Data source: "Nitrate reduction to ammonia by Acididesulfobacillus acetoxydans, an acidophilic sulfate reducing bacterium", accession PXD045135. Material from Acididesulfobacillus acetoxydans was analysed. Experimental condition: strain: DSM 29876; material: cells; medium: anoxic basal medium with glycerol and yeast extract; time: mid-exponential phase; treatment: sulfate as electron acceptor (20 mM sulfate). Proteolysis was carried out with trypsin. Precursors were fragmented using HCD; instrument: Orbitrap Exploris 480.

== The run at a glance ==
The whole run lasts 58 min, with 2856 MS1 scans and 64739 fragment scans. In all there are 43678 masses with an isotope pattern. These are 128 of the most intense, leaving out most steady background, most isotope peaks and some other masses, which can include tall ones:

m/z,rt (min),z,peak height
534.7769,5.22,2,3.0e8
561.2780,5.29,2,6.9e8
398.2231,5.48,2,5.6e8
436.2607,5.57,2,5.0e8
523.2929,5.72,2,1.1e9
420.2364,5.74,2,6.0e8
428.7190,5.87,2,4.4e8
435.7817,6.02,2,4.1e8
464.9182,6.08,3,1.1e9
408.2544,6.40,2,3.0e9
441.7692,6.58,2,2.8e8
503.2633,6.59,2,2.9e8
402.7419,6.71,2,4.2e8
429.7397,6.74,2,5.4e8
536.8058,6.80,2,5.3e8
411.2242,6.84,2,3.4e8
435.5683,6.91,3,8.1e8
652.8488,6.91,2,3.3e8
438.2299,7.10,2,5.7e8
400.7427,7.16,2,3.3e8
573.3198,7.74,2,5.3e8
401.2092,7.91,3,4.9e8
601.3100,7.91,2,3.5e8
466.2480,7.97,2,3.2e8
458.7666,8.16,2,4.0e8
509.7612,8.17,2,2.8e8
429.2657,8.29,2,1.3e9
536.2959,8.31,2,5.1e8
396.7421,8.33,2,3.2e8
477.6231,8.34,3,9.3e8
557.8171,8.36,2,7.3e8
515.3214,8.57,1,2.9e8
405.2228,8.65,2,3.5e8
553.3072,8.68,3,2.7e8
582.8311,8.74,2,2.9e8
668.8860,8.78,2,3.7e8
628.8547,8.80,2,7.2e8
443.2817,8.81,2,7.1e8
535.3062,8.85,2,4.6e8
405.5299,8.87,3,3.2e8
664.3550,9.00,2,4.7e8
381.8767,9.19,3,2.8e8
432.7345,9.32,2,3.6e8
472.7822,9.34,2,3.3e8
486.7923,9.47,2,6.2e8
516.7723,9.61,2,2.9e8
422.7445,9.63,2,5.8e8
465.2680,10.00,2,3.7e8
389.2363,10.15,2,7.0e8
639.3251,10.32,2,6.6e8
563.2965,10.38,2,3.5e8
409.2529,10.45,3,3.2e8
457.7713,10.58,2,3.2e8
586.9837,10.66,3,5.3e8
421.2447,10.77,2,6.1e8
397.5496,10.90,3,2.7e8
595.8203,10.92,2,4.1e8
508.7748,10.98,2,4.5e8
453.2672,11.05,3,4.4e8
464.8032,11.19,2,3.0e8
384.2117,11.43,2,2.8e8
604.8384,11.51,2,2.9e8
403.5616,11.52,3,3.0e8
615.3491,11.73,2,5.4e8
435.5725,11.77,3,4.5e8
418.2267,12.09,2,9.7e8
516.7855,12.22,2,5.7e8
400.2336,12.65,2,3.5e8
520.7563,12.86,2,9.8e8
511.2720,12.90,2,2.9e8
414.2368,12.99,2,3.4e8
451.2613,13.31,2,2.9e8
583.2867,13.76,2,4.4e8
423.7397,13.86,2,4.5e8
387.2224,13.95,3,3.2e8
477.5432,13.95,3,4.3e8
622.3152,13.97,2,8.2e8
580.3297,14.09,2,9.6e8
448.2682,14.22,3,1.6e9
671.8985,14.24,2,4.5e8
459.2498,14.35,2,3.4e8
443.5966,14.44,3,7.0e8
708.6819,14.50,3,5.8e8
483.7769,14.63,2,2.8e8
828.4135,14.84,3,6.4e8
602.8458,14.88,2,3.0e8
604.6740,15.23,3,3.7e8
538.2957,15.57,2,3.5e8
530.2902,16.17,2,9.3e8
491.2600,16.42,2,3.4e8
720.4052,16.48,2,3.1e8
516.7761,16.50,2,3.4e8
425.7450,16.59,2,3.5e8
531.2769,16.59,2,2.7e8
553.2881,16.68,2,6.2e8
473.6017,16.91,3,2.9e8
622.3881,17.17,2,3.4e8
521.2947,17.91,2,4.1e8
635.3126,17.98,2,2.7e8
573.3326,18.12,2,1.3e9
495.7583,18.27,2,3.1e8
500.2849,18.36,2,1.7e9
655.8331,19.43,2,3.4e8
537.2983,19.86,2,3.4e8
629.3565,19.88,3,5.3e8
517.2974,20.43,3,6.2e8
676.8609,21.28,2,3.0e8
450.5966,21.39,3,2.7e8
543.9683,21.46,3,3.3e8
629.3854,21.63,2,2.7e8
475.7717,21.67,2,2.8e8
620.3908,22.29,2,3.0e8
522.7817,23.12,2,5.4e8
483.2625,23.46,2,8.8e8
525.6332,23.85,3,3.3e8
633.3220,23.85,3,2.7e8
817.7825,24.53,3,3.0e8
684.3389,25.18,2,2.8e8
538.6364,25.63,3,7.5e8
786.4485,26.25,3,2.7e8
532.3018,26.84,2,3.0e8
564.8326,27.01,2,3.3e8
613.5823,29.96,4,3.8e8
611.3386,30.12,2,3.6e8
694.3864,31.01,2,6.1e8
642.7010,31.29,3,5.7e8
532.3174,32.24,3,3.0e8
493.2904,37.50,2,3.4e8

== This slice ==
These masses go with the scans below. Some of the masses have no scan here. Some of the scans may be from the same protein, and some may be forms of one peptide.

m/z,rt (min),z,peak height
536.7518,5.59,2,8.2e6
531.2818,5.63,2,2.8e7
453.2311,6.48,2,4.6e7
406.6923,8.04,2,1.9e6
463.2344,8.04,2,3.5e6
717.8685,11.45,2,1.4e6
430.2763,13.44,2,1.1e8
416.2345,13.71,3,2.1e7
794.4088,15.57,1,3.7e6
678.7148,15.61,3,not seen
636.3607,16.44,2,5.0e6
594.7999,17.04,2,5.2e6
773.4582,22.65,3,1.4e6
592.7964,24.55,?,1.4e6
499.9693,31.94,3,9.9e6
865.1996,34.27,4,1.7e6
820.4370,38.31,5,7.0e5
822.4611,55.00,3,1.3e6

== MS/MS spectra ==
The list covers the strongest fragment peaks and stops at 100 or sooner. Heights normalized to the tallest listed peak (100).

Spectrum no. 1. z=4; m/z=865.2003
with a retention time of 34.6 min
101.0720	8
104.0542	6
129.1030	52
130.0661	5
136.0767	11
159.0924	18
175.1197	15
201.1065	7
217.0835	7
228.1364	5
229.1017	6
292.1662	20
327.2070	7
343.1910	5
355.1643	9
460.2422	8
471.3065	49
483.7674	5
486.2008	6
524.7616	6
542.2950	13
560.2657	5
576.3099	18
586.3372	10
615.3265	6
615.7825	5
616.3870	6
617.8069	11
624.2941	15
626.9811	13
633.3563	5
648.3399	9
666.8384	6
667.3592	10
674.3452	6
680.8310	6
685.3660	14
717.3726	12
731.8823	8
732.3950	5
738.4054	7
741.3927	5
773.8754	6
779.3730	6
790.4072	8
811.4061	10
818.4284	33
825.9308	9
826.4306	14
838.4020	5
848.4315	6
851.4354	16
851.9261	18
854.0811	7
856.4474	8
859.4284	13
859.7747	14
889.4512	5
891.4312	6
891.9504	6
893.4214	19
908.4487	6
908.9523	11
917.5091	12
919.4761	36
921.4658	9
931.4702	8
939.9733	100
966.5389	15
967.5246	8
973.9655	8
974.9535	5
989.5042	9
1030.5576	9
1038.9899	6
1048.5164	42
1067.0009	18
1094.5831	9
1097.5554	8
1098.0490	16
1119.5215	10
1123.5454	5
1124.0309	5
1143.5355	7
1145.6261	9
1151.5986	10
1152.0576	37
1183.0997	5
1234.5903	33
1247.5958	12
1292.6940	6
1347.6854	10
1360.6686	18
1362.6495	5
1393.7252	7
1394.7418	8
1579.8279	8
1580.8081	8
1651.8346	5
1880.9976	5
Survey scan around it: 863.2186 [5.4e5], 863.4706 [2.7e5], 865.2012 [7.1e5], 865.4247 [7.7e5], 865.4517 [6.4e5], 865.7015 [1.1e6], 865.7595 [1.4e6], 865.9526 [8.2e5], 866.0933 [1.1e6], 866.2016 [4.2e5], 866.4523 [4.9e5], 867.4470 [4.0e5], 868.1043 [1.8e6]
Matched peaks: immonium Q at 101.0720, immonium M at 104.0542, y1+ at 175.1197, b10++ at 483.7674, internal PMAGE at 486.2008, b6+ at 542.2950, b12++ at 576.3099, y5+ at 616.3870, y17+++ at 626.9811, b14-H2O++ at 667.3592, b15-H2O++ at 731.8823, b8+ at 738.4054, b16++ at 790.4072, y7+ at 818.4284, y15++ at 825.9308, y15++ isotope at 826.4306, y16++ at 891.4312, y8+ at 917.5091, b19-NH3++ at 931.4702, b19++ at 939.9733, b10+ at 966.5389, y18++ at 989.5042, b11+ at 1094.5831, y20++ at 1097.5554, y20++ isotope at 1098.0490, y10+ at 1145.6261, b12+ at 1151.5986, y11+ at 1292.6940, y25++ at 1360.6686, y12+ at 1393.7252, b16+ at 1579.8279
Sequence: KAGPSTPVEVQGLSEVPMAGETFDIVSDEKLAR, 99%
From: Translation initiation factor IF-2 (infB, A0A8S0W4N6)
Likely co-fragmented peptide: YKGLGEMNPEQLWETTMDPAKR [z=3] - b2+ at 292.1662, y4+ at 471.3065, b6+ at 648.3399, y6+ at 717.3726, b7+ at 779.3730, b8+ at 893.4214, y9+ at 1048.5164, b10+ at 1119.5215, y10+ at 1234.5903

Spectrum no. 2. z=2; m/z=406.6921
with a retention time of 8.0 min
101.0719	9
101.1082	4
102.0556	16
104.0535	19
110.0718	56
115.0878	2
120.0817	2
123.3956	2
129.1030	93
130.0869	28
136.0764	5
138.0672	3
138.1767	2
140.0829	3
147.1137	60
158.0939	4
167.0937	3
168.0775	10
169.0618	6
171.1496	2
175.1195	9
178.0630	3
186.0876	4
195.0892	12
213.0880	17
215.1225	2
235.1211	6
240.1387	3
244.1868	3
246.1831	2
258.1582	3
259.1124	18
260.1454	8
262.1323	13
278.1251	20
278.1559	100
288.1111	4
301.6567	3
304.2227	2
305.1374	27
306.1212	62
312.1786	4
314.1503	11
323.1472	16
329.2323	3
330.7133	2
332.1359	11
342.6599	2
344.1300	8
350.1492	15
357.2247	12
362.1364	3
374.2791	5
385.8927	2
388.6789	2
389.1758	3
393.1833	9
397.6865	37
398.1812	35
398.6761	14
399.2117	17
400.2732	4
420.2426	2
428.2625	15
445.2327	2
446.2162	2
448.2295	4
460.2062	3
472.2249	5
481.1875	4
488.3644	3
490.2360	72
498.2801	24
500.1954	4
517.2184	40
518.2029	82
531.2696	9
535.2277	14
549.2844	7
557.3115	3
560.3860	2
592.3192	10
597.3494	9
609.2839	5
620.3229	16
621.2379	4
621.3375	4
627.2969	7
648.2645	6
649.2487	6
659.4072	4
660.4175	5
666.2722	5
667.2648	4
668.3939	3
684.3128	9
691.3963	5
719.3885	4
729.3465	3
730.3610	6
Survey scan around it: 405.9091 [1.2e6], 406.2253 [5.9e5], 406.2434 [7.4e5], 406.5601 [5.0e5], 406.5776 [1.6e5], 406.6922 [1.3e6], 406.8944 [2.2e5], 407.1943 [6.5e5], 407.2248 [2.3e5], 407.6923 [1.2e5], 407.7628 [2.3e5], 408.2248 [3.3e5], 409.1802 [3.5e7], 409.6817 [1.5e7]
Matched peaks: a1+ at 101.0719, immonium K at 101.1082, immonium M at 104.0535, immonium H at 110.0718, y1-H2O+ at 129.1030, y1-NH3+ at 130.0869, y1+ at 147.1137, a2+ at 158.0939, internal GH-CO at 167.0937, b2-H2O+ at 168.0775, b2-NH3+ at 169.0618, b2+ at 186.0876, internal GH at 195.0892, internal PD at 213.0880, internal HP at 235.1211, b5-H2O++ at 259.1124, y2-H2O+ at 260.1454, y2+ at 278.1559, b3-H2O+ at 305.1374, b3-NH3+ at 306.1212, y5++ at 314.1503, b3+ at 323.1472, y6++ at 342.6599, internal PDM at 344.1300, internal HPD at 350.1492, y3+ at 393.1833, parent-H2O++ at 397.6865, parent-NH3++ at 398.1812, y4-H2O+ at 472.2249, internal HPDM at 481.1875, y4+ at 490.2360, b5-H2O+ at 517.2184, b5-NH3+ at 518.2029, b5+ at 535.2277, y5-H2O+ at 609.2839, y5+ at 627.2969, b6-H2O+ at 648.2645, b6-NH3+ at 649.2487, b6+ at 666.2722, y6+ at 684.3128
Sequence: QGHPDMK, 99%
From: 1-deoxy-D-xylulose-5-phosphate synthase (DEACI_0331, A0A8S0WKY8)

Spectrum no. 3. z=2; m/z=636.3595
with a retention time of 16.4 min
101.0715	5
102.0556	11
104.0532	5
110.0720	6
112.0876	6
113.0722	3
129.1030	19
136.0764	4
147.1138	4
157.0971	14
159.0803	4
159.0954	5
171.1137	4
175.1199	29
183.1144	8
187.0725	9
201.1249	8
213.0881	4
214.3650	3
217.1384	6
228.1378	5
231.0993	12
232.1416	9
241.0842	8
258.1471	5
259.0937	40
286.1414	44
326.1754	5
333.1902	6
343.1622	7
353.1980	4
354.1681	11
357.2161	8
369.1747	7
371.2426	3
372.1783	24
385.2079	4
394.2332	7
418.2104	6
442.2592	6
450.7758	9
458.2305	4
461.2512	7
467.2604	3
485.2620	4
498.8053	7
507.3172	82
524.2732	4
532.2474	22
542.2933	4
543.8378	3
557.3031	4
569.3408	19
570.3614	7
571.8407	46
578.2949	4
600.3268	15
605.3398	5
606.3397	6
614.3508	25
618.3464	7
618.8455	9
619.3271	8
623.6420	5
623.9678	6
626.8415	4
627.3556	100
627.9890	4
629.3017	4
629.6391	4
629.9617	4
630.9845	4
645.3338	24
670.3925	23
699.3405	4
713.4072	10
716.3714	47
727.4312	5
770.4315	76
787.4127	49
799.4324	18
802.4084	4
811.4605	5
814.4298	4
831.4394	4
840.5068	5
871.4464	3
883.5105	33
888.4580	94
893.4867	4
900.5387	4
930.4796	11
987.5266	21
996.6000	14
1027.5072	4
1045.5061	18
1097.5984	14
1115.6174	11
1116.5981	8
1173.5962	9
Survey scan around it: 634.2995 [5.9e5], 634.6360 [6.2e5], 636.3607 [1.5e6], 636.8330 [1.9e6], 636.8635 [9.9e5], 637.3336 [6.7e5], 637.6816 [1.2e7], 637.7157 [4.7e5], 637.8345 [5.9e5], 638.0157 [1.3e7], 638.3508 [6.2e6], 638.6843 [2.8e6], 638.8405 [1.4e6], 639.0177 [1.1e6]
Matched peaks: immonium Q at 101.0715, a1+ at 102.0556, immonium R-NH3 at 112.0876, internal LG at 171.1137, y1+ at 175.1199, a2+ at 231.0993, y2+ at 232.1416, b2-H2O+ at 241.0842, b2+ at 259.0937, y3+ at 333.1902, b3-H2O+ at 354.1681, b3+ at 372.1783, y7++ at 394.2332, y8-NH3++ at 442.2592, y8++ at 450.7758, y4+ at 461.2512, b4+ at 485.2620, y9-NH3++ at 498.8053, y9++ at 507.3172, b5-H2O+ at 524.2732, y10++ at 571.8407, y5-NH3+ at 600.3268, parent-H2O++ at 627.3556, y6-NH3+ at 713.4072, y7-NH3+ at 770.4315, b7+ at 811.4605, y8-NH3+ at 883.5105, y8+ at 900.5387, y9-NH3+ at 996.6000, b10+ at 1097.5984
Sequence: EELLGLRQTGR, 99%
From: 1-deoxy-D-xylulose-5-phosphate synthase (DEACI_0331, A0A8S0WKY8)
Likely co-fragmented peptide: VGEVTAALNGEGR [z=2] - b2+ at 157.0971, b3+ at 286.1414, b4+ at 385.2079, y5+ at 532.2474, y6+ at 645.3338, y7+ at 716.3714, y8+ at 787.4127, y9+ at 888.4580, y10+ at 987.5266, y12+ at 1173.5962

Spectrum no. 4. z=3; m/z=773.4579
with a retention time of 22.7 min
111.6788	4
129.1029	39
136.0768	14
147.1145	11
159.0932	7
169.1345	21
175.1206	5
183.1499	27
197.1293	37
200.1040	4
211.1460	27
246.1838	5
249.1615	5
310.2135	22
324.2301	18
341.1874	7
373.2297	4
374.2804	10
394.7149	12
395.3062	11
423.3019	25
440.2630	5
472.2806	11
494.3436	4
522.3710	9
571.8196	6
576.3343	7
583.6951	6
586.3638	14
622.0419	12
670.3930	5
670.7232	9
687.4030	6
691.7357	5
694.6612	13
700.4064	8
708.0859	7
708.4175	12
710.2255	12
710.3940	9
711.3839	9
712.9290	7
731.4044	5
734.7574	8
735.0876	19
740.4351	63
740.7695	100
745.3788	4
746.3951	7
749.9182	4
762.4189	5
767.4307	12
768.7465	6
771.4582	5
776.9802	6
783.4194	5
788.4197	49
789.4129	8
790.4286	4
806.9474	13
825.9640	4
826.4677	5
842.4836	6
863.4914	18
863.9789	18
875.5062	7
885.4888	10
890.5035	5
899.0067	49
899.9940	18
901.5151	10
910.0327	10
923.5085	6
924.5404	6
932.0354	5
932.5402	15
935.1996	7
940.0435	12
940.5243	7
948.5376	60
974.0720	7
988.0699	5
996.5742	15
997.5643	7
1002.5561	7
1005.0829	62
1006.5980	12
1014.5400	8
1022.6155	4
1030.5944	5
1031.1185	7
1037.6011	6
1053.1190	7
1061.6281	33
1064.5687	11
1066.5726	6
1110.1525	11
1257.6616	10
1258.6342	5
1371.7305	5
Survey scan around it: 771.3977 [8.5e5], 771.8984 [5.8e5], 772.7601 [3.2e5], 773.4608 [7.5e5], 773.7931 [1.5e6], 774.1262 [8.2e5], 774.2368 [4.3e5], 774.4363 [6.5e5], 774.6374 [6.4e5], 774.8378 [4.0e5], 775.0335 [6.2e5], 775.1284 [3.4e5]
Matched peaks: y1-H2O+ at 129.1029, y1+ at 147.1145, a2+ at 169.1345, b2+ at 197.1293, y2+ at 246.1838, b3+ at 310.2135, internal PII at 324.2301, internal PDK at 341.1874, y3+ at 374.2804, a4+ at 395.3062, b4+ at 423.3019, y4-NH3+ at 472.2806, b5+ at 522.3710, y10++ at 571.8196, y5+ at 586.3638, y18+++ at 670.3930, y18+++ isotope at 670.7232, y6+ at 700.4064, y19+++ at 708.0859, y19+++ isotope at 708.4175, y20+++ at 740.4351, y20+++ isotope at 740.7695, y13++ at 749.9182, y14++ at 806.9474, y15++ at 863.4914, y8+ at 885.4888, y16++ at 899.0067, y17++ at 948.5376, y18-NH3++ at 996.5742, y18++ at 1005.0829, y9+ at 1014.5400, y19-NH3++ at 1053.1190, y19++ at 1061.6281, y20++ at 1110.1525, y11+ at 1257.6616
Sequence: VPIIVAINKIDKENANPDKVK, 99%
From: Translation initiation factor IF-2 (infB, A0A8S0W4N6)

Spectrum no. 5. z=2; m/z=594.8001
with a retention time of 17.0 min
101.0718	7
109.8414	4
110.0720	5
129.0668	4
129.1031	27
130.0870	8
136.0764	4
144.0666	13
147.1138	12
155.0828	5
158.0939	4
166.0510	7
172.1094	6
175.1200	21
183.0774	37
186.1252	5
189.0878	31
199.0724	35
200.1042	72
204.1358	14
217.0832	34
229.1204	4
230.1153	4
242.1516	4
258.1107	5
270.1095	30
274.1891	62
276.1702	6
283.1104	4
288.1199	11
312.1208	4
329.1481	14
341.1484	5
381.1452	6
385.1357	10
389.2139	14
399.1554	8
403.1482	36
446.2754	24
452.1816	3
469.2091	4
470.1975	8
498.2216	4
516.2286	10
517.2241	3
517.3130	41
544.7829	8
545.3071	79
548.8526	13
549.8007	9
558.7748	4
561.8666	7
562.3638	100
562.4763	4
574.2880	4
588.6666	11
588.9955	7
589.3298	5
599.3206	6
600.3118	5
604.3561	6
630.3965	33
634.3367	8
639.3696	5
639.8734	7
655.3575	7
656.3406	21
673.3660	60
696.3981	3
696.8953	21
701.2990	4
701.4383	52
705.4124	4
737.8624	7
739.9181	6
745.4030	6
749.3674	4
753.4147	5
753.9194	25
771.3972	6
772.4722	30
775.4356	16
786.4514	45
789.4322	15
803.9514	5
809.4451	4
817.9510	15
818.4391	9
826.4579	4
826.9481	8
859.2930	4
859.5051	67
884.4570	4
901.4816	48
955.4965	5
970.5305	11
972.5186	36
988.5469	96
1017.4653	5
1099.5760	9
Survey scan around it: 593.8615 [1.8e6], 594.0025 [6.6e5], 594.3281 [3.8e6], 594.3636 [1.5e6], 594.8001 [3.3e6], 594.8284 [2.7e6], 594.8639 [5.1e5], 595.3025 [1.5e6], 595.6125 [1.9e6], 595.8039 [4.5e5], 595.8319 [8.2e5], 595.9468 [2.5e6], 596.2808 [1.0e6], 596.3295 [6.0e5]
Matched peaks: immonium Q at 101.0718, y1-NH3+ at 158.0939, y1+ at 175.1200, a2+ at 189.0878, b2-H2O+ at 199.0724, b2+ at 217.0832, b3-H2O+ at 270.1095, y2+ at 274.1891, b3+ at 288.1199, b4-H2O+ at 385.1357, y3+ at 389.2139, b4+ at 403.1482, b5-H2O+ at 498.2216, b5+ at 516.2286, y5+ at 545.3071, y6-H2O+ at 655.3575, y6-NH3+ at 656.3406, y6+ at 673.3660, y7+ at 786.4514, y8-NH3+ at 884.4570, y8+ at 901.4816, y9-NH3+ at 955.4965, y9+ at 972.5186
Sequence: DTADLQGVDVR, 99%
From: Translation initiation factor IF-2 (infB, A0A8S0W4N6)
Likely co-fragmented peptide: AQESAALAGITR [z=2] - b2+ at 200.1042, y2+ at 276.1702, b3+ at 329.1481, y4+ at 446.2754, y5+ at 517.3130, y6+ at 630.3965, y7+ at 701.4383, y8+ at 772.4722, y9+ at 859.5051, y10+ at 988.5469

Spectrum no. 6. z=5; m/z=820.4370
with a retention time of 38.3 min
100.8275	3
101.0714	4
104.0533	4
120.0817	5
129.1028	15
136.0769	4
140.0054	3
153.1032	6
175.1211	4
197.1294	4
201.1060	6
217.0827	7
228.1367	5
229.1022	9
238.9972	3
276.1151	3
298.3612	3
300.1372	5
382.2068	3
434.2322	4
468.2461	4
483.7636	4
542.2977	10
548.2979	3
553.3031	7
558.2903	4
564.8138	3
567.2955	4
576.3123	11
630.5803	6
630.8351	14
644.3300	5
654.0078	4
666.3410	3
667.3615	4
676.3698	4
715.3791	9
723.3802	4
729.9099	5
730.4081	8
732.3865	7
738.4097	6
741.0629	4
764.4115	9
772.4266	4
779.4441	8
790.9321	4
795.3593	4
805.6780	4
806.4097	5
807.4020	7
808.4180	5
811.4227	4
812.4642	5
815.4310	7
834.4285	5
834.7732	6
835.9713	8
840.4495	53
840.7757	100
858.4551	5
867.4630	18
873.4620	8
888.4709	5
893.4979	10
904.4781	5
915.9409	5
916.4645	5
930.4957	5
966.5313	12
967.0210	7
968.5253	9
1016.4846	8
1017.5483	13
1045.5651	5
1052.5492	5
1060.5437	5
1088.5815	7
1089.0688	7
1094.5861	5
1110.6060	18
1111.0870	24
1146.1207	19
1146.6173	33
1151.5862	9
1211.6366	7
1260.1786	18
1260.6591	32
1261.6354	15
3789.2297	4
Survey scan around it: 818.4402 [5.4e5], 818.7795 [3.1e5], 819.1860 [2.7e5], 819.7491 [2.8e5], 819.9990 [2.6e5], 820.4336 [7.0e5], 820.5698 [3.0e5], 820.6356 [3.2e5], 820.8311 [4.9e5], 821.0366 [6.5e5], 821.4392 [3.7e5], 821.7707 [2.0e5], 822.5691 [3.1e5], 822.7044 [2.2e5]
Relative to scan 1, the neutral mass is about 640.38 Da heavier. Shared peaks include scan 1's b6+, b8+, b10+, b10++, b11+, b12+, b12++ and y1+. Shifted by that mass, divided by the ion's charge: that scan's y15++ to 1146.1207 (y21++ here), y16++ to 1211.6366 (y22++ here), y17+++ to 840.4495 (y23+++ here).
Matched peaks: immonium Q at 101.0714, immonium M at 104.0533, immonium F at 120.0817, y1+ at 175.1211, internal PMA at 300.1372, b9++ at 434.2322, b10++ at 483.7636, b6+ at 542.2977, internal PVEVQ at 553.3031, b12-H2O++ at 567.2955, b12++ at 576.3123, b14-H2O++ at 667.3615, b14++ at 676.3698, y13++ at 729.9099, y13++ isotope at 730.4081, b15-NH3++ at 732.3865, b8+ at 738.4097, y21+++ at 764.4115, y14++ at 779.4441, y15++ at 835.9713, y23+++ at 840.4495, b9+ at 867.4630, y24+++ at 873.4620, y16++ at 893.4979, b18++ at 904.4781, y25+++ at 916.4645, b10+ at 966.5313, y17++ at 967.0210, y18++ at 1017.5483, b11+ at 1094.5861, y20++ at 1110.6060, y21++ at 1146.1207, y21++ isotope at 1146.6173, b12+ at 1151.5862, y22++ at 1211.6366, y23++ at 1260.1786
Sequence: KAGPSTPVEVQGLSEVPMAGETFDIVSDEKLARQIATAR, 99%
From: Translation initiation factor IF-2 (infB, A0A8S0W4N6)

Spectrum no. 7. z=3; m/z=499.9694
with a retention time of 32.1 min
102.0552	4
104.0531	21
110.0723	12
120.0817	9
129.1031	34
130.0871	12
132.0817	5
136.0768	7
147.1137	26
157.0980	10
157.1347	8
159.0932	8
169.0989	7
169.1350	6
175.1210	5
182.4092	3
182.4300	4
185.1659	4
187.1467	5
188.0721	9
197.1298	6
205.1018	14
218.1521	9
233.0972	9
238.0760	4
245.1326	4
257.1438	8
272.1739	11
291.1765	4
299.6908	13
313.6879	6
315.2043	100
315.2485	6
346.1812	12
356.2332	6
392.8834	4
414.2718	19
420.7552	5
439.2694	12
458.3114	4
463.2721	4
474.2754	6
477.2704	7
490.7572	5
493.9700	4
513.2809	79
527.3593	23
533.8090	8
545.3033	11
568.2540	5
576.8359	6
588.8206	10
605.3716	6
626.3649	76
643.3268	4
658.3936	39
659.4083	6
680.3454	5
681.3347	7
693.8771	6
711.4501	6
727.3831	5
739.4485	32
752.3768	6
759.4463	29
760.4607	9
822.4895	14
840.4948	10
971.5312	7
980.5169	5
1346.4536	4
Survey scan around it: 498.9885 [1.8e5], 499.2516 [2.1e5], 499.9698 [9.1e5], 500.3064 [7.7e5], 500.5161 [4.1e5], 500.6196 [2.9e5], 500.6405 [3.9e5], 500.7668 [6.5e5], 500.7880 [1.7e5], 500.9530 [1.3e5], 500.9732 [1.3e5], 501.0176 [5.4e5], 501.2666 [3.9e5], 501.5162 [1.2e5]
Matched peaks: immonium M at 104.0531, y1-H2O+ at 129.1031, y1-NH3+ at 130.0871, y1+ at 147.1137, internal PA at 169.0989, internal VP-CO at 169.1350, internal VP at 197.1298, internal TM-CO at 205.1018, y2+ at 218.1521, internal TM at 233.0972, internal ML at 245.1326, b4++ at 257.1438, b5++ at 313.6879, y3+ at 315.2043, internal LTM at 346.1812, y4+ at 414.2718, b7++ at 420.7552, b8-H2O++ at 477.2704, parent-H2O+++ at 493.9700, b4+ at 513.2809, y5+ at 527.3593, b9-H2O++ at 533.8090, b5+ at 626.3649, y6+ at 658.3936, a6+ at 711.4501, b6+ at 739.4485, y7+ at 759.4463, b7-H2O+ at 822.4895, b7+ at 840.4948, b8+ at 971.5312
Sequence: LRQDILTMLVPAK, 99%
From: 1-deoxy-D-xylulose-5-phosphate synthase (DEACI_0331, A0A8S0WKY8)

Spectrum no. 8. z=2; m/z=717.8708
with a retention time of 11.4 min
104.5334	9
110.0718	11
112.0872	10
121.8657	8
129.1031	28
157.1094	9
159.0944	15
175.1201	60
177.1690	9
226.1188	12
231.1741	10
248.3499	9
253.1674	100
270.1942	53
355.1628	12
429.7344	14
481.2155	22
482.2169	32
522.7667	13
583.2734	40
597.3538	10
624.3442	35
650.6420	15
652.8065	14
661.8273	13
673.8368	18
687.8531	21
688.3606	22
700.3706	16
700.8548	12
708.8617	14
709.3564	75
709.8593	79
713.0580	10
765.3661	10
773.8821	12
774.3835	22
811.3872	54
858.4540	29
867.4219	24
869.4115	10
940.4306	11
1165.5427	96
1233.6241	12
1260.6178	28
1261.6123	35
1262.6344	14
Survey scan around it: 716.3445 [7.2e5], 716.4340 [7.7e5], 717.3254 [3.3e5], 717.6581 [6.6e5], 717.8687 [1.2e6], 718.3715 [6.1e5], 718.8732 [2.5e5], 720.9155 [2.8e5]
Matched peaks: immonium H at 110.0718, immonium R-NH3 at 112.0872, y1-H2O+ at 157.1094, immonium W at 159.0944, y1+ at 175.1201, internal PQ at 226.1188, b2-NH3+ at 253.1674, b2+ at 270.1942, internal PQE at 355.1628, b7++ at 429.7344, b8++ at 522.7667, y9++ at 583.2734, b5+ at 624.3442, y10-NH3++ at 652.8065, parent-H2O++ at 708.8617, parent-NH3++ at 709.3564, parent-NH3++ isotope at 709.8593, y6+ at 811.3872, b7+ at 858.4540, y7+ at 940.4306, y9+ at 1165.5427, b10+ at 1260.6178, b10+ isotope at 1261.6123
Sequence: LRPQEPHWSER, 99%
From: 1-deoxy-D-xylulose-5-phosphate synthase (DEACI_0331, A0A8S0WKY8)

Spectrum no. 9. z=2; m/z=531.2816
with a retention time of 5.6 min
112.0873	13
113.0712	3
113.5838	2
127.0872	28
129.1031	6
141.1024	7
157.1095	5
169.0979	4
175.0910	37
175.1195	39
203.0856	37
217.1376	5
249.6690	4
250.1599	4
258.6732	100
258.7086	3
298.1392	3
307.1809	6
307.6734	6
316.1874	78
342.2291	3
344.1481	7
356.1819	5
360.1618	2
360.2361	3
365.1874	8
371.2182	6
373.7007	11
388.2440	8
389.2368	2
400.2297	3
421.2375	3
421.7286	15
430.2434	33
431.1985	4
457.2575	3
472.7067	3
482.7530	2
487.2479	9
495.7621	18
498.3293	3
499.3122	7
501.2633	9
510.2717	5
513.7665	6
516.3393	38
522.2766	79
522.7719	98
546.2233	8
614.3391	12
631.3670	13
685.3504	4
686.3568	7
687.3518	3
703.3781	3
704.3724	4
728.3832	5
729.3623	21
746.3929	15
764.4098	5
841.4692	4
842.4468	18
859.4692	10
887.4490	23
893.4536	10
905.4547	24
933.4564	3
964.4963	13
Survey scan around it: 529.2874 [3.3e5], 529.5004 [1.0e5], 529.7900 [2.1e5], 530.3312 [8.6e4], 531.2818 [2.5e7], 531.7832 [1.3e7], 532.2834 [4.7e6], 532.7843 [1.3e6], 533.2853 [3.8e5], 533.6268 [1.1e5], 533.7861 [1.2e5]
Matched peaks: immonium R-NH3 at 112.0873, y1-H2O+ at 157.1095, a2+ at 175.0910, y1+ at 175.1195, b2+ at 203.0856, y4-NH3++ at 250.1599, y4++ at 258.6732, y5-H2O++ at 307.1809, y5-NH3++ at 307.6734, y5++ at 316.1874, internal KGR at 342.2291, internal IDD at 344.1481, internal MID at 360.1618, y6-NH3++ at 365.1874, y3-NH3+ at 371.2182, y6++ at 373.7007, y3+ at 388.2440, y7-H2O++ at 421.2375, y7-NH3++ at 421.7286, y7++ at 430.2434, b4+ at 431.1985, internal DKGR at 457.2575, y8-NH3++ at 487.2479, y8++ at 495.7621, y4-H2O+ at 498.3293, y4-NH3+ at 499.3122, y4+ at 516.3393, parent-H2O++ at 522.2766, parent-NH3++ at 522.7719, b5+ at 546.2233, y5-NH3+ at 614.3391, y5+ at 631.3670, y6-H2O+ at 728.3832, y6-NH3+ at 729.3623, y6+ at 746.3929, y7-H2O+ at 841.4692, y7-NH3+ at 842.4468, b8+ at 887.4490
Sequence: AMIDDKGRR, 99%
From: Translation initiation factor IF-2 (infB, A0A8S0W4N6)

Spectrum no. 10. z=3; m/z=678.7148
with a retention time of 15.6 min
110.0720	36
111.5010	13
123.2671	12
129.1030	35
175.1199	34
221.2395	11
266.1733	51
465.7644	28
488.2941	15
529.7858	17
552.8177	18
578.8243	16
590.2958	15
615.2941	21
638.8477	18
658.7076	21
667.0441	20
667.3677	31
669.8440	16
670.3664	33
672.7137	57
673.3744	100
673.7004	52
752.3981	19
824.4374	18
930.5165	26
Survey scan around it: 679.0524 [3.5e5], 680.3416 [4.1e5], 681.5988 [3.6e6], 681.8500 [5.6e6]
Matched peaks: immonium H at 110.0720, y1+ at 175.1199, y4++ at 266.1733, y8++ at 465.7644, b9++ at 488.2941, b10++ at 552.8177, y10-NH3++ at 590.2958, parent-H2O+++ at 672.7137, b14++ at 752.3981, y15-H2O++ at 824.4374, y8+ at 930.5165
Sequence: VIRDGVVVHEGNIDSLRR, 60%
From: Translation initiation factor IF-2 (infB, A0A8S0W4N6), if the peptide is right

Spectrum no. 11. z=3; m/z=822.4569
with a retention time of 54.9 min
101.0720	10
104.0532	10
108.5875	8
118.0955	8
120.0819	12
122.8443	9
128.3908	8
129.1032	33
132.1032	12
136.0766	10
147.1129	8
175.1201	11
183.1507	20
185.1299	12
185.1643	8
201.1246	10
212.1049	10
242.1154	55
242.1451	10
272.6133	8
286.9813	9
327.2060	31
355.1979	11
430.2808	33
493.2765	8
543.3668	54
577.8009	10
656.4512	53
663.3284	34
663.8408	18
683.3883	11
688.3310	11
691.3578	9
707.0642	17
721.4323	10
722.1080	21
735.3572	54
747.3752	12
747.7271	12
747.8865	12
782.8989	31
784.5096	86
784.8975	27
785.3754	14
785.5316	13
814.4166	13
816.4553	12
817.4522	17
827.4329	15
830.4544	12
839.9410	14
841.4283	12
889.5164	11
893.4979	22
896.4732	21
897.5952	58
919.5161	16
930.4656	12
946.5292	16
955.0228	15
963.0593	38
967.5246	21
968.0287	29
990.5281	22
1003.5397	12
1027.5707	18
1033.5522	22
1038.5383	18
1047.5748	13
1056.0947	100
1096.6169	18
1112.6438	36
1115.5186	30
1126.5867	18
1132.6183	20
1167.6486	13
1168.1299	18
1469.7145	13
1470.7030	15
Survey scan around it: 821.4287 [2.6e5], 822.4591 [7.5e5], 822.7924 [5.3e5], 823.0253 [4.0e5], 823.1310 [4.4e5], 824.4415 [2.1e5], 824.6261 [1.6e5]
Matched peaks: immonium Q at 101.0720, immonium F at 120.0819, y1+ at 132.1032, y2-H2O+ at 185.1299, b3+ at 242.1154, a4+ at 327.2060, b4+ at 355.1979, y4+ at 430.2808, y5+ at 543.3668, b11++ at 577.8009, y6+ at 656.4512, b7+ at 688.3310, b14++ at 735.3572, y7+ at 784.5096, b15++ at 784.8975, parent-H2O+++ at 816.4553, b16++ at 841.4283, y16++ at 889.5164, b17-H2O++ at 896.4732, y8+ at 897.5952, y17++ at 963.0593, y18++ at 1027.5707, y19-NH3++ at 1047.5748, y19++ at 1056.0947, b20++ at 1096.6169, y20++ at 1112.6438, b22++ at 1167.6486, b14+ at 1469.7145
Sequence: SGPLGEFRPVNAEDVLQILRAAL, 99%
From: Alcohol dehydrogenase, iron-type, conserved site (DEACI_0748, A0A8S0W1X7)

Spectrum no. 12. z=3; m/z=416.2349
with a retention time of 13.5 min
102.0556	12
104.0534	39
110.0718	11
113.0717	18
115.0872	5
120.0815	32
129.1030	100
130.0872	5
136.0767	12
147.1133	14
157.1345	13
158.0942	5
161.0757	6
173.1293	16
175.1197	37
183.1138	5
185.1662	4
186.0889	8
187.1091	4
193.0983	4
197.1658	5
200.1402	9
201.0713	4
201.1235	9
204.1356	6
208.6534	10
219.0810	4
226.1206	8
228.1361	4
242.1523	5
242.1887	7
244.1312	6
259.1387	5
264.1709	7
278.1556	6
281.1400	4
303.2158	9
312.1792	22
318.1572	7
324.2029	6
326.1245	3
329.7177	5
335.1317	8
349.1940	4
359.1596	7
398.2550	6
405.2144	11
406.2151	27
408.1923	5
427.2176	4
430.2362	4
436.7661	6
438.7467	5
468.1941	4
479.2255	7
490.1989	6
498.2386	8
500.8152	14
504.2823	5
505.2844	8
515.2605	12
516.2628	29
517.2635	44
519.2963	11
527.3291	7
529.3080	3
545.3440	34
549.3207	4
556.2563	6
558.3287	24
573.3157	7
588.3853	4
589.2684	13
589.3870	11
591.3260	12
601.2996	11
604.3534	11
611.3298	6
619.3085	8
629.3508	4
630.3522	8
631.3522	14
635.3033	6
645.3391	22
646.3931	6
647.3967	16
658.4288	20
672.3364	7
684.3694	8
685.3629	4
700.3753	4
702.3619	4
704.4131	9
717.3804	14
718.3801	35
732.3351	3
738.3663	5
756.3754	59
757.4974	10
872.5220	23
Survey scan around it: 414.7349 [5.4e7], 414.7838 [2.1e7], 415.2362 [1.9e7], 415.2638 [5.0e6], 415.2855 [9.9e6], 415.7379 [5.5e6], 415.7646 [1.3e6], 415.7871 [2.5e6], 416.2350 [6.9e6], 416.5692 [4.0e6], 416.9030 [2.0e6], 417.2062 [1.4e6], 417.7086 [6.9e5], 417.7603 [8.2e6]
Matched peaks: immonium E at 102.0556, immonium M at 104.0534, y1-NH3+ at 158.0942, y1+ at 175.1197, y3-NH3++ at 200.1402, y3++ at 208.6534, a2+ at 219.0810, y4-H2O++ at 264.1709, y2+ at 303.2158, y5++ at 329.7177, internal DKD at 359.1596, y7++ at 436.7661, b4+ at 490.1989, y8++ at 500.8152, y4-H2O+ at 527.3291, y4+ at 545.3440, y9-H2O++ at 549.3207, y9++ at 558.3287, b5+ at 589.2684, y5+ at 658.4288, y6+ at 757.4974, y7+ at 872.5220
Sequence: MDKDVLELKR, 99%
From: 1-deoxy-D-xylulose-5-phosphate synthase (DEACI_0331, A0A8S0WKY8)

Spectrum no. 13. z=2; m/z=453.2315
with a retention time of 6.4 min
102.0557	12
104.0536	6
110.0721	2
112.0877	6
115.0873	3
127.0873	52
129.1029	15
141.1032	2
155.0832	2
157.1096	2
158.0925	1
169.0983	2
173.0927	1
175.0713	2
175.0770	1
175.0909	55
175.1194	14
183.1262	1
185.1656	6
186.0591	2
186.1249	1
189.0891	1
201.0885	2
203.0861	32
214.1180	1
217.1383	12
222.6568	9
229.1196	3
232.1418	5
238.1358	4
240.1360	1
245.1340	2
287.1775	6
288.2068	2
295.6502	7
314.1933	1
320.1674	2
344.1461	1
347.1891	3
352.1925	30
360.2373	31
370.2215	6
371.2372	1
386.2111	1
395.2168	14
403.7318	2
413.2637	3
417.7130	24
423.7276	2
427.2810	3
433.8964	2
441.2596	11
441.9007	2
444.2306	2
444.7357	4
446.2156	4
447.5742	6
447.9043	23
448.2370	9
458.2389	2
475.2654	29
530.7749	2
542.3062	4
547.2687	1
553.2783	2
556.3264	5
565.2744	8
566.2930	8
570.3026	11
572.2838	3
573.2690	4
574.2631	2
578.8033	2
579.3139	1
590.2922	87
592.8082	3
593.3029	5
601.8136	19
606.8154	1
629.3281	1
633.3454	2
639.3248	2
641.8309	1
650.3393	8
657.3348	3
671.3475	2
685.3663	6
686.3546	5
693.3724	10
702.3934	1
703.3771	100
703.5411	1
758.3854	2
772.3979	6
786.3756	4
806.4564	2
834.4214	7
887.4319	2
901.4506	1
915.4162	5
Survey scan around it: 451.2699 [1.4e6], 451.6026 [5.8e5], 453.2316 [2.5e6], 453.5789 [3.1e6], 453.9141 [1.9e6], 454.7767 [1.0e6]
Compared with scan 9, the neutral mass is about 156.10 Da lighter. Recurring here: that scan's b2+ and y1+. Shifted by that mass, divided by the ion's charge: scan 9's y3+ to 232.1418 (y2+ here), y4+ to 360.2373 (y3+ here), y5+ to 475.2654 (y4+ here), y5++ to 238.1358 (y4++ here), y6+ to 590.2922 (y5+ here).
Matched peaks: immonium M at 104.0536, immonium R-NH3 at 112.0877, y1-H2O+ at 157.1096, y1-NH3+ at 158.0925, a2+ at 175.0909, y1+ at 175.1194, internal KG at 186.1249, b2+ at 203.0861, internal MI-CO at 217.1383, internal ID at 229.1196, y2+ at 232.1418, y4++ at 238.1358, internal MI at 245.1340, y5++ at 295.6502, internal IDD at 344.1461, y6++ at 352.1925, y3+ at 360.2373, y7++ at 417.7130, parent-H2O++ at 444.2306, y4-NH3+ at 458.2389, y4+ at 475.2654, y5-H2O+ at 572.2838, y5-NH3+ at 573.2690, y5+ at 590.2922, y6-H2O+ at 685.3663, y6-NH3+ at 686.3546, y6+ at 703.3771, y7+ at 834.4214
Sequence: AMIDDKGR, 99%
From: Translation initiation factor IF-2 (infB, A0A8S0W4N6)
Likely co-fragmented peptide: RAAAAESEELRR [z=3] - b4+ at 370.2215, b5+ at 441.2596, b6+ at 570.3026, b7+ at 657.3348, y5+ at 702.3934, b8+ at 786.3756, b9+ at 915.4162

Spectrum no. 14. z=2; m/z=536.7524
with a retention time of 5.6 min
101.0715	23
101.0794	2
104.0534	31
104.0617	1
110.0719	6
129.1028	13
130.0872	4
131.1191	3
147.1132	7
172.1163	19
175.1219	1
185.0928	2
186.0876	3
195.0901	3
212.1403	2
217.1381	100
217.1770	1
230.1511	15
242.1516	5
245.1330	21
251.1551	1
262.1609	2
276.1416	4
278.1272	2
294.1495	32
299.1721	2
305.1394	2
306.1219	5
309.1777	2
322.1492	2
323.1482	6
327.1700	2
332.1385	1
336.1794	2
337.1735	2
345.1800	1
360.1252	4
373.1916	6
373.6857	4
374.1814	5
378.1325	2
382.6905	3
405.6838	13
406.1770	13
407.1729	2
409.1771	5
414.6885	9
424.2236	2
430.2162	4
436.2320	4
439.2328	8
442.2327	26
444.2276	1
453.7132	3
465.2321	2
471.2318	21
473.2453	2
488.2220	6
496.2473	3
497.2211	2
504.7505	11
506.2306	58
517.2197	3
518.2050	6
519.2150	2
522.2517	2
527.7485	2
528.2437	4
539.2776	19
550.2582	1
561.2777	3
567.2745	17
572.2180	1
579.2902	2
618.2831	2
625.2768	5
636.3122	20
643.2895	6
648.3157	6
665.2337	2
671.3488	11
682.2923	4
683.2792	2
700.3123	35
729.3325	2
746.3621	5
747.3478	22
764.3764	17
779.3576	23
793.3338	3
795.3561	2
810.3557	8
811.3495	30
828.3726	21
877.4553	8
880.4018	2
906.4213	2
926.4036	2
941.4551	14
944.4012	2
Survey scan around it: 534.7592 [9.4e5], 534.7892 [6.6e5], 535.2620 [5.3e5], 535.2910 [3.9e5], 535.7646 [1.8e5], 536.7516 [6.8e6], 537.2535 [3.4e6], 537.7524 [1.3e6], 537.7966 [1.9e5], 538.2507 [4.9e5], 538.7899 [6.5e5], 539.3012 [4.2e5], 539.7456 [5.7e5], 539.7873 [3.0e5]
Matched peaks: immonium Q at 101.0715, immonium M at 104.0534, immonium H at 110.0719, y1-H2O+ at 129.1028, y1-NH3+ at 130.0872, y1+ at 147.1132, internal QG at 186.0876, internal GH at 195.0901, a2+ at 217.1381, y2-CH4SO+ at 230.1511, internal LQ at 242.1516, b2+ at 245.1330, y2-H2O+ at 276.1416, y2+ at 294.1495, internal LQG at 299.1721, y5++ at 322.1492, internal QGH at 323.1482, y3-CH4SO+ at 345.1800, internal PDM[+15.9949] at 360.1252, b3+ at 373.1916, y7-CH4SO++ at 382.6905, y7-H2O++ at 405.6838, y7-NH3++ at 406.1770, internal GHPD at 407.1729, y3+ at 409.1771, y7++ at 414.6885, b4+ at 430.2162, internal LQGH at 436.2320, y8-CH4SO++ at 439.2328, y4-CH4SO+ at 442.2327, y8++ at 471.2318, y4-H2O+ at 488.2220, parent-CH4SO++ at 504.7505, y4+ at 506.2306, parent-H2O++ at 527.7485, parent-NH3++ at 528.2437, a5+ at 539.2776, b5+ at 567.2745, y5-CH4SO+ at 579.2902, y5-H2O+ at 625.2768, y6-CH4SO+ at 636.3122, y5+ at 643.2895, y6-NH3+ at 683.2792, y6+ at 700.3123, y7-CH4SO+ at 764.3764, b7+ at 779.3576, y7-H2O+ at 810.3557, y7-NH3+ at 811.3495, y7+ at 828.3726, y8-CH4SO+ at 877.4553, y8+ at 941.4551
Sequence: MLQGHPDM[+15.9949]K, 99%
From: 1-deoxy-D-xylulose-5-phosphate synthase (DEACI_0331, A0A8S0WKY8)

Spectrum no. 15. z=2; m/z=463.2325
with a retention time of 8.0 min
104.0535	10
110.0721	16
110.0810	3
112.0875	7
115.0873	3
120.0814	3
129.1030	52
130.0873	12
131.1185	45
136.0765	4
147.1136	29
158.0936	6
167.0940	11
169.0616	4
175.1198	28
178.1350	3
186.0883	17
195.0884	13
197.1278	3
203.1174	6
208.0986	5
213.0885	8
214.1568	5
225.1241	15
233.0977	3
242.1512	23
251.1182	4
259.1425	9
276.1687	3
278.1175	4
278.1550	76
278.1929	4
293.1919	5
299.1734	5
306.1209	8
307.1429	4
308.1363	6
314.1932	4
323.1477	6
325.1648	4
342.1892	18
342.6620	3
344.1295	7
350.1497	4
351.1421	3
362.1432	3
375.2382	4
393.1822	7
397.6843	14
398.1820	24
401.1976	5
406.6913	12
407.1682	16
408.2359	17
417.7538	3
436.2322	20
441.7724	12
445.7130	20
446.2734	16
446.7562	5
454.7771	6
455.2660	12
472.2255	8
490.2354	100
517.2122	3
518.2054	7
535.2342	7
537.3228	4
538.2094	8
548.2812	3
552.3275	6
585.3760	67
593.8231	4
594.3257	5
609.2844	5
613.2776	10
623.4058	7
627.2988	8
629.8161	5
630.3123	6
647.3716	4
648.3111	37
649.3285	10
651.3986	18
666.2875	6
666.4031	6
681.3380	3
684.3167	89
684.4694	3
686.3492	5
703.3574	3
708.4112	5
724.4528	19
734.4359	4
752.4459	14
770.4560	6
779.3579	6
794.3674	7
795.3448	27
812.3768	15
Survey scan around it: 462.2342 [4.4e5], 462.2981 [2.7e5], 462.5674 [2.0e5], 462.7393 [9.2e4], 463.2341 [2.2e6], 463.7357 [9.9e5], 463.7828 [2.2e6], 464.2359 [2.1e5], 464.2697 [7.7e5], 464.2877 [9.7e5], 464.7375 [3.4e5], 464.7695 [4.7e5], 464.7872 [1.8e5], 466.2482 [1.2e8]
Compared with scan 2, the neutral mass is about 113.08 Da heavier. The two peak together, so the shorter may have broken off the longer in the ion source. The peaks in common include scan 2's y1+, y2+, y3+, y4+, y5+, y6+ and y6++. Shifted by that mass: that scan's b2+ to 299.1734 (b3+ here), b3+ to 436.2322 (b4+ here), b5+ to 648.3111 (b6+ here), b6+ to 779.3579 (b7+ here).
Matched peaks: immonium M at 104.0535, immonium H at 110.0721, y1-H2O+ at 129.1030, y1-NH3+ at 130.0873, y1+ at 147.1136, internal QG-CO at 158.0936, internal GH-CO at 167.0940, internal QG at 186.0883, internal GH at 195.0884, internal PD at 213.0885, a2+ at 214.1568, b2-NH3+ at 225.1241, b2+ at 242.1512, y2+ at 278.1550, b3+ at 299.1734, internal QGH at 323.1477, y6++ at 342.6620, internal PDM at 344.1295, internal HPD at 350.1497, y3+ at 393.1822, y7-H2O++ at 397.6843, y7-NH3++ at 398.1820, y7++ at 406.6913, internal GHPD at 407.1682, a4+ at 408.2359, b4+ at 436.2322, y4-H2O+ at 472.2255, y4+ at 490.2354, y5-H2O+ at 609.2844, y5+ at 627.2988, b6+ at 648.3111, y6+ at 684.3167, b7+ at 779.3579, y7-H2O+ at 794.3674, y7-NH3+ at 795.3448, y7+ at 812.3768
Sequence: LQGHPDMK, 99%
From: 1-deoxy-D-xylulose-5-phosphate synthase (DEACI_0331, A0A8S0WKY8)

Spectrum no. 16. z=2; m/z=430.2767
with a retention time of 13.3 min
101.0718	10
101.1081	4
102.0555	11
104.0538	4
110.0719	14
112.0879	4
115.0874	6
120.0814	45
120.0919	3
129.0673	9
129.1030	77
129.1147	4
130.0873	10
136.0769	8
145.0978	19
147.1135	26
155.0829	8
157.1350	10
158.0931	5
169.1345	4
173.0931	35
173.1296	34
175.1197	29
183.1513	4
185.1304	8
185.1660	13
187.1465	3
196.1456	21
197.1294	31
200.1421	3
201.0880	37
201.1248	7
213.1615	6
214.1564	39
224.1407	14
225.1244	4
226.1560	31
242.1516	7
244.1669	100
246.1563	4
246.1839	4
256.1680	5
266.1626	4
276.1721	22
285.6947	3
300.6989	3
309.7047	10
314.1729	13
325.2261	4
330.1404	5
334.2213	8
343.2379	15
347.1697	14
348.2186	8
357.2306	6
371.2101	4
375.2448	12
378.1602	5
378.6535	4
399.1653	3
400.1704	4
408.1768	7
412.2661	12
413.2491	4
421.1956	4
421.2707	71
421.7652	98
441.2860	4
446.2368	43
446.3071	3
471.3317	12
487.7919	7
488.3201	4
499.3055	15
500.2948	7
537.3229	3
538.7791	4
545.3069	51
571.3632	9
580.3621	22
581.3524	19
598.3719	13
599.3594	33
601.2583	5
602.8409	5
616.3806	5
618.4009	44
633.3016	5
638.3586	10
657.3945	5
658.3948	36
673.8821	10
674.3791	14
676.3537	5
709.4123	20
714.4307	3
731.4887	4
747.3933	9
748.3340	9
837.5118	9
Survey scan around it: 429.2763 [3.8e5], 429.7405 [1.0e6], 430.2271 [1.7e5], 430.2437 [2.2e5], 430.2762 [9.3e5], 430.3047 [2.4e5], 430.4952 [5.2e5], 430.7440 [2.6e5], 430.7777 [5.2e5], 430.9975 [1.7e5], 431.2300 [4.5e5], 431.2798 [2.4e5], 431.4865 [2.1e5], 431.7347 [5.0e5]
Matched peaks: a1+ at 101.0718, immonium K at 101.1081, immonium F at 120.0814, y1-H2O+ at 129.1030, y1-NH3+ at 130.0873, y1+ at 147.1135, a2+ at 214.1564, b2-H2O+ at 224.1407, b2-NH3+ at 225.1244, y2-H2O+ at 226.1560, b2+ at 242.1516, y2+ at 244.1669, y5++ at 309.7047, y3-H2O+ at 325.2261, y3+ at 343.2379, b6-H2O++ at 348.2186, b3-H2O+ at 371.2101, parent-H2O++ at 421.2707, parent-NH3++ at 421.7652, y4+ at 471.3317, b4-H2O+ at 499.3055, b4-NH3+ at 500.2948, b5-H2O+ at 598.3719, b5-NH3+ at 599.3594, b5+ at 616.3806, y5+ at 618.4009, y6+ at 731.4887
Sequence: QIFKVPK, 99%
From: Translation initiation factor IF-2 (infB, A0A8S0W4N6)

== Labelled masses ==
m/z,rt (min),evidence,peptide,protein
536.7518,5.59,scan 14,MLQGHPDM[+15.9949]K,1-deoxy-D-xylulose-5-phosphate synthase (A0A8S0WKY8)
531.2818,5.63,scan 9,AMIDDKGRR,infB
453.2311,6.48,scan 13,AMIDDKGR,infB
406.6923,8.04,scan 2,QGHPDMK,1-deoxy-D-xylulose-5-phosphate synthase (A0A8S0WKY8)
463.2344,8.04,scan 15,LQGHPDMK,1-deoxy-D-xylulose-5-phosphate synthase (A0A8S0WKY8)
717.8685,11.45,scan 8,LRPQEPHWSER,1-deoxy-D-xylulose-5-phosphate synthase (A0A8S0WKY8)
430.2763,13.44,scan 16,QIFKVPK,infB
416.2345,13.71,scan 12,MDKDVLELKR,1-deoxy-D-xylulose-5-phosphate synthase (A0A8S0WKY8)
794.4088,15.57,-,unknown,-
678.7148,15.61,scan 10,VIRDGVVVHEGNIDSLRR (uncertain),"infB, if the peptide is right"
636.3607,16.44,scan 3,EELLGLRQTGR,1-deoxy-D-xylulose-5-phosphate synthase (A0A8S0WKY8)
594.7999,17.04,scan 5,DTADLQGVDVR,infB
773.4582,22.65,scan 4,VPIIVAINKIDKENANPDKVK,infB
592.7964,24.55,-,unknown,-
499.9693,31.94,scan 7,LRQDILTMLVPAK,1-deoxy-D-xylulose-5-phosphate synthase (A0A8S0WKY8)
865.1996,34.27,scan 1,KAGPSTPVEVQGLSEVPMAGETFDIVSDEKLAR,infB
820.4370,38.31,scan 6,KAGPSTPVEVQGLSEVPMAGETFDIVSDEKLARQIATAR,infB
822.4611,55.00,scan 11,SGPLGEFRPVNAEDVLQILRAAL,"Alcohol dehydrogenase, iron-type, conserved site (A0A8S0W1X7)"

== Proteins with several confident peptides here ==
- Scans 1, 4, 5, 6, 9, 13 and 16: 7 peptides of Translation initiation factor IF-2 (infB, A0A8S0W4N6). These scans cover residues 650-670, 767-775, 778-816, 915-925 and 961-967 of its 1048 residues. Scan 10 may belong here too.
- Scans 2, 3, 7, 8, 12, 14 and 15: 7 peptides of 1-deoxy-D-xylulose-5-phosphate synthase (DEACI_0331, A0A8S0WKY8). These scans cover residues 1-10, 15-27, 51-61 and 88-107 of its 278 residues.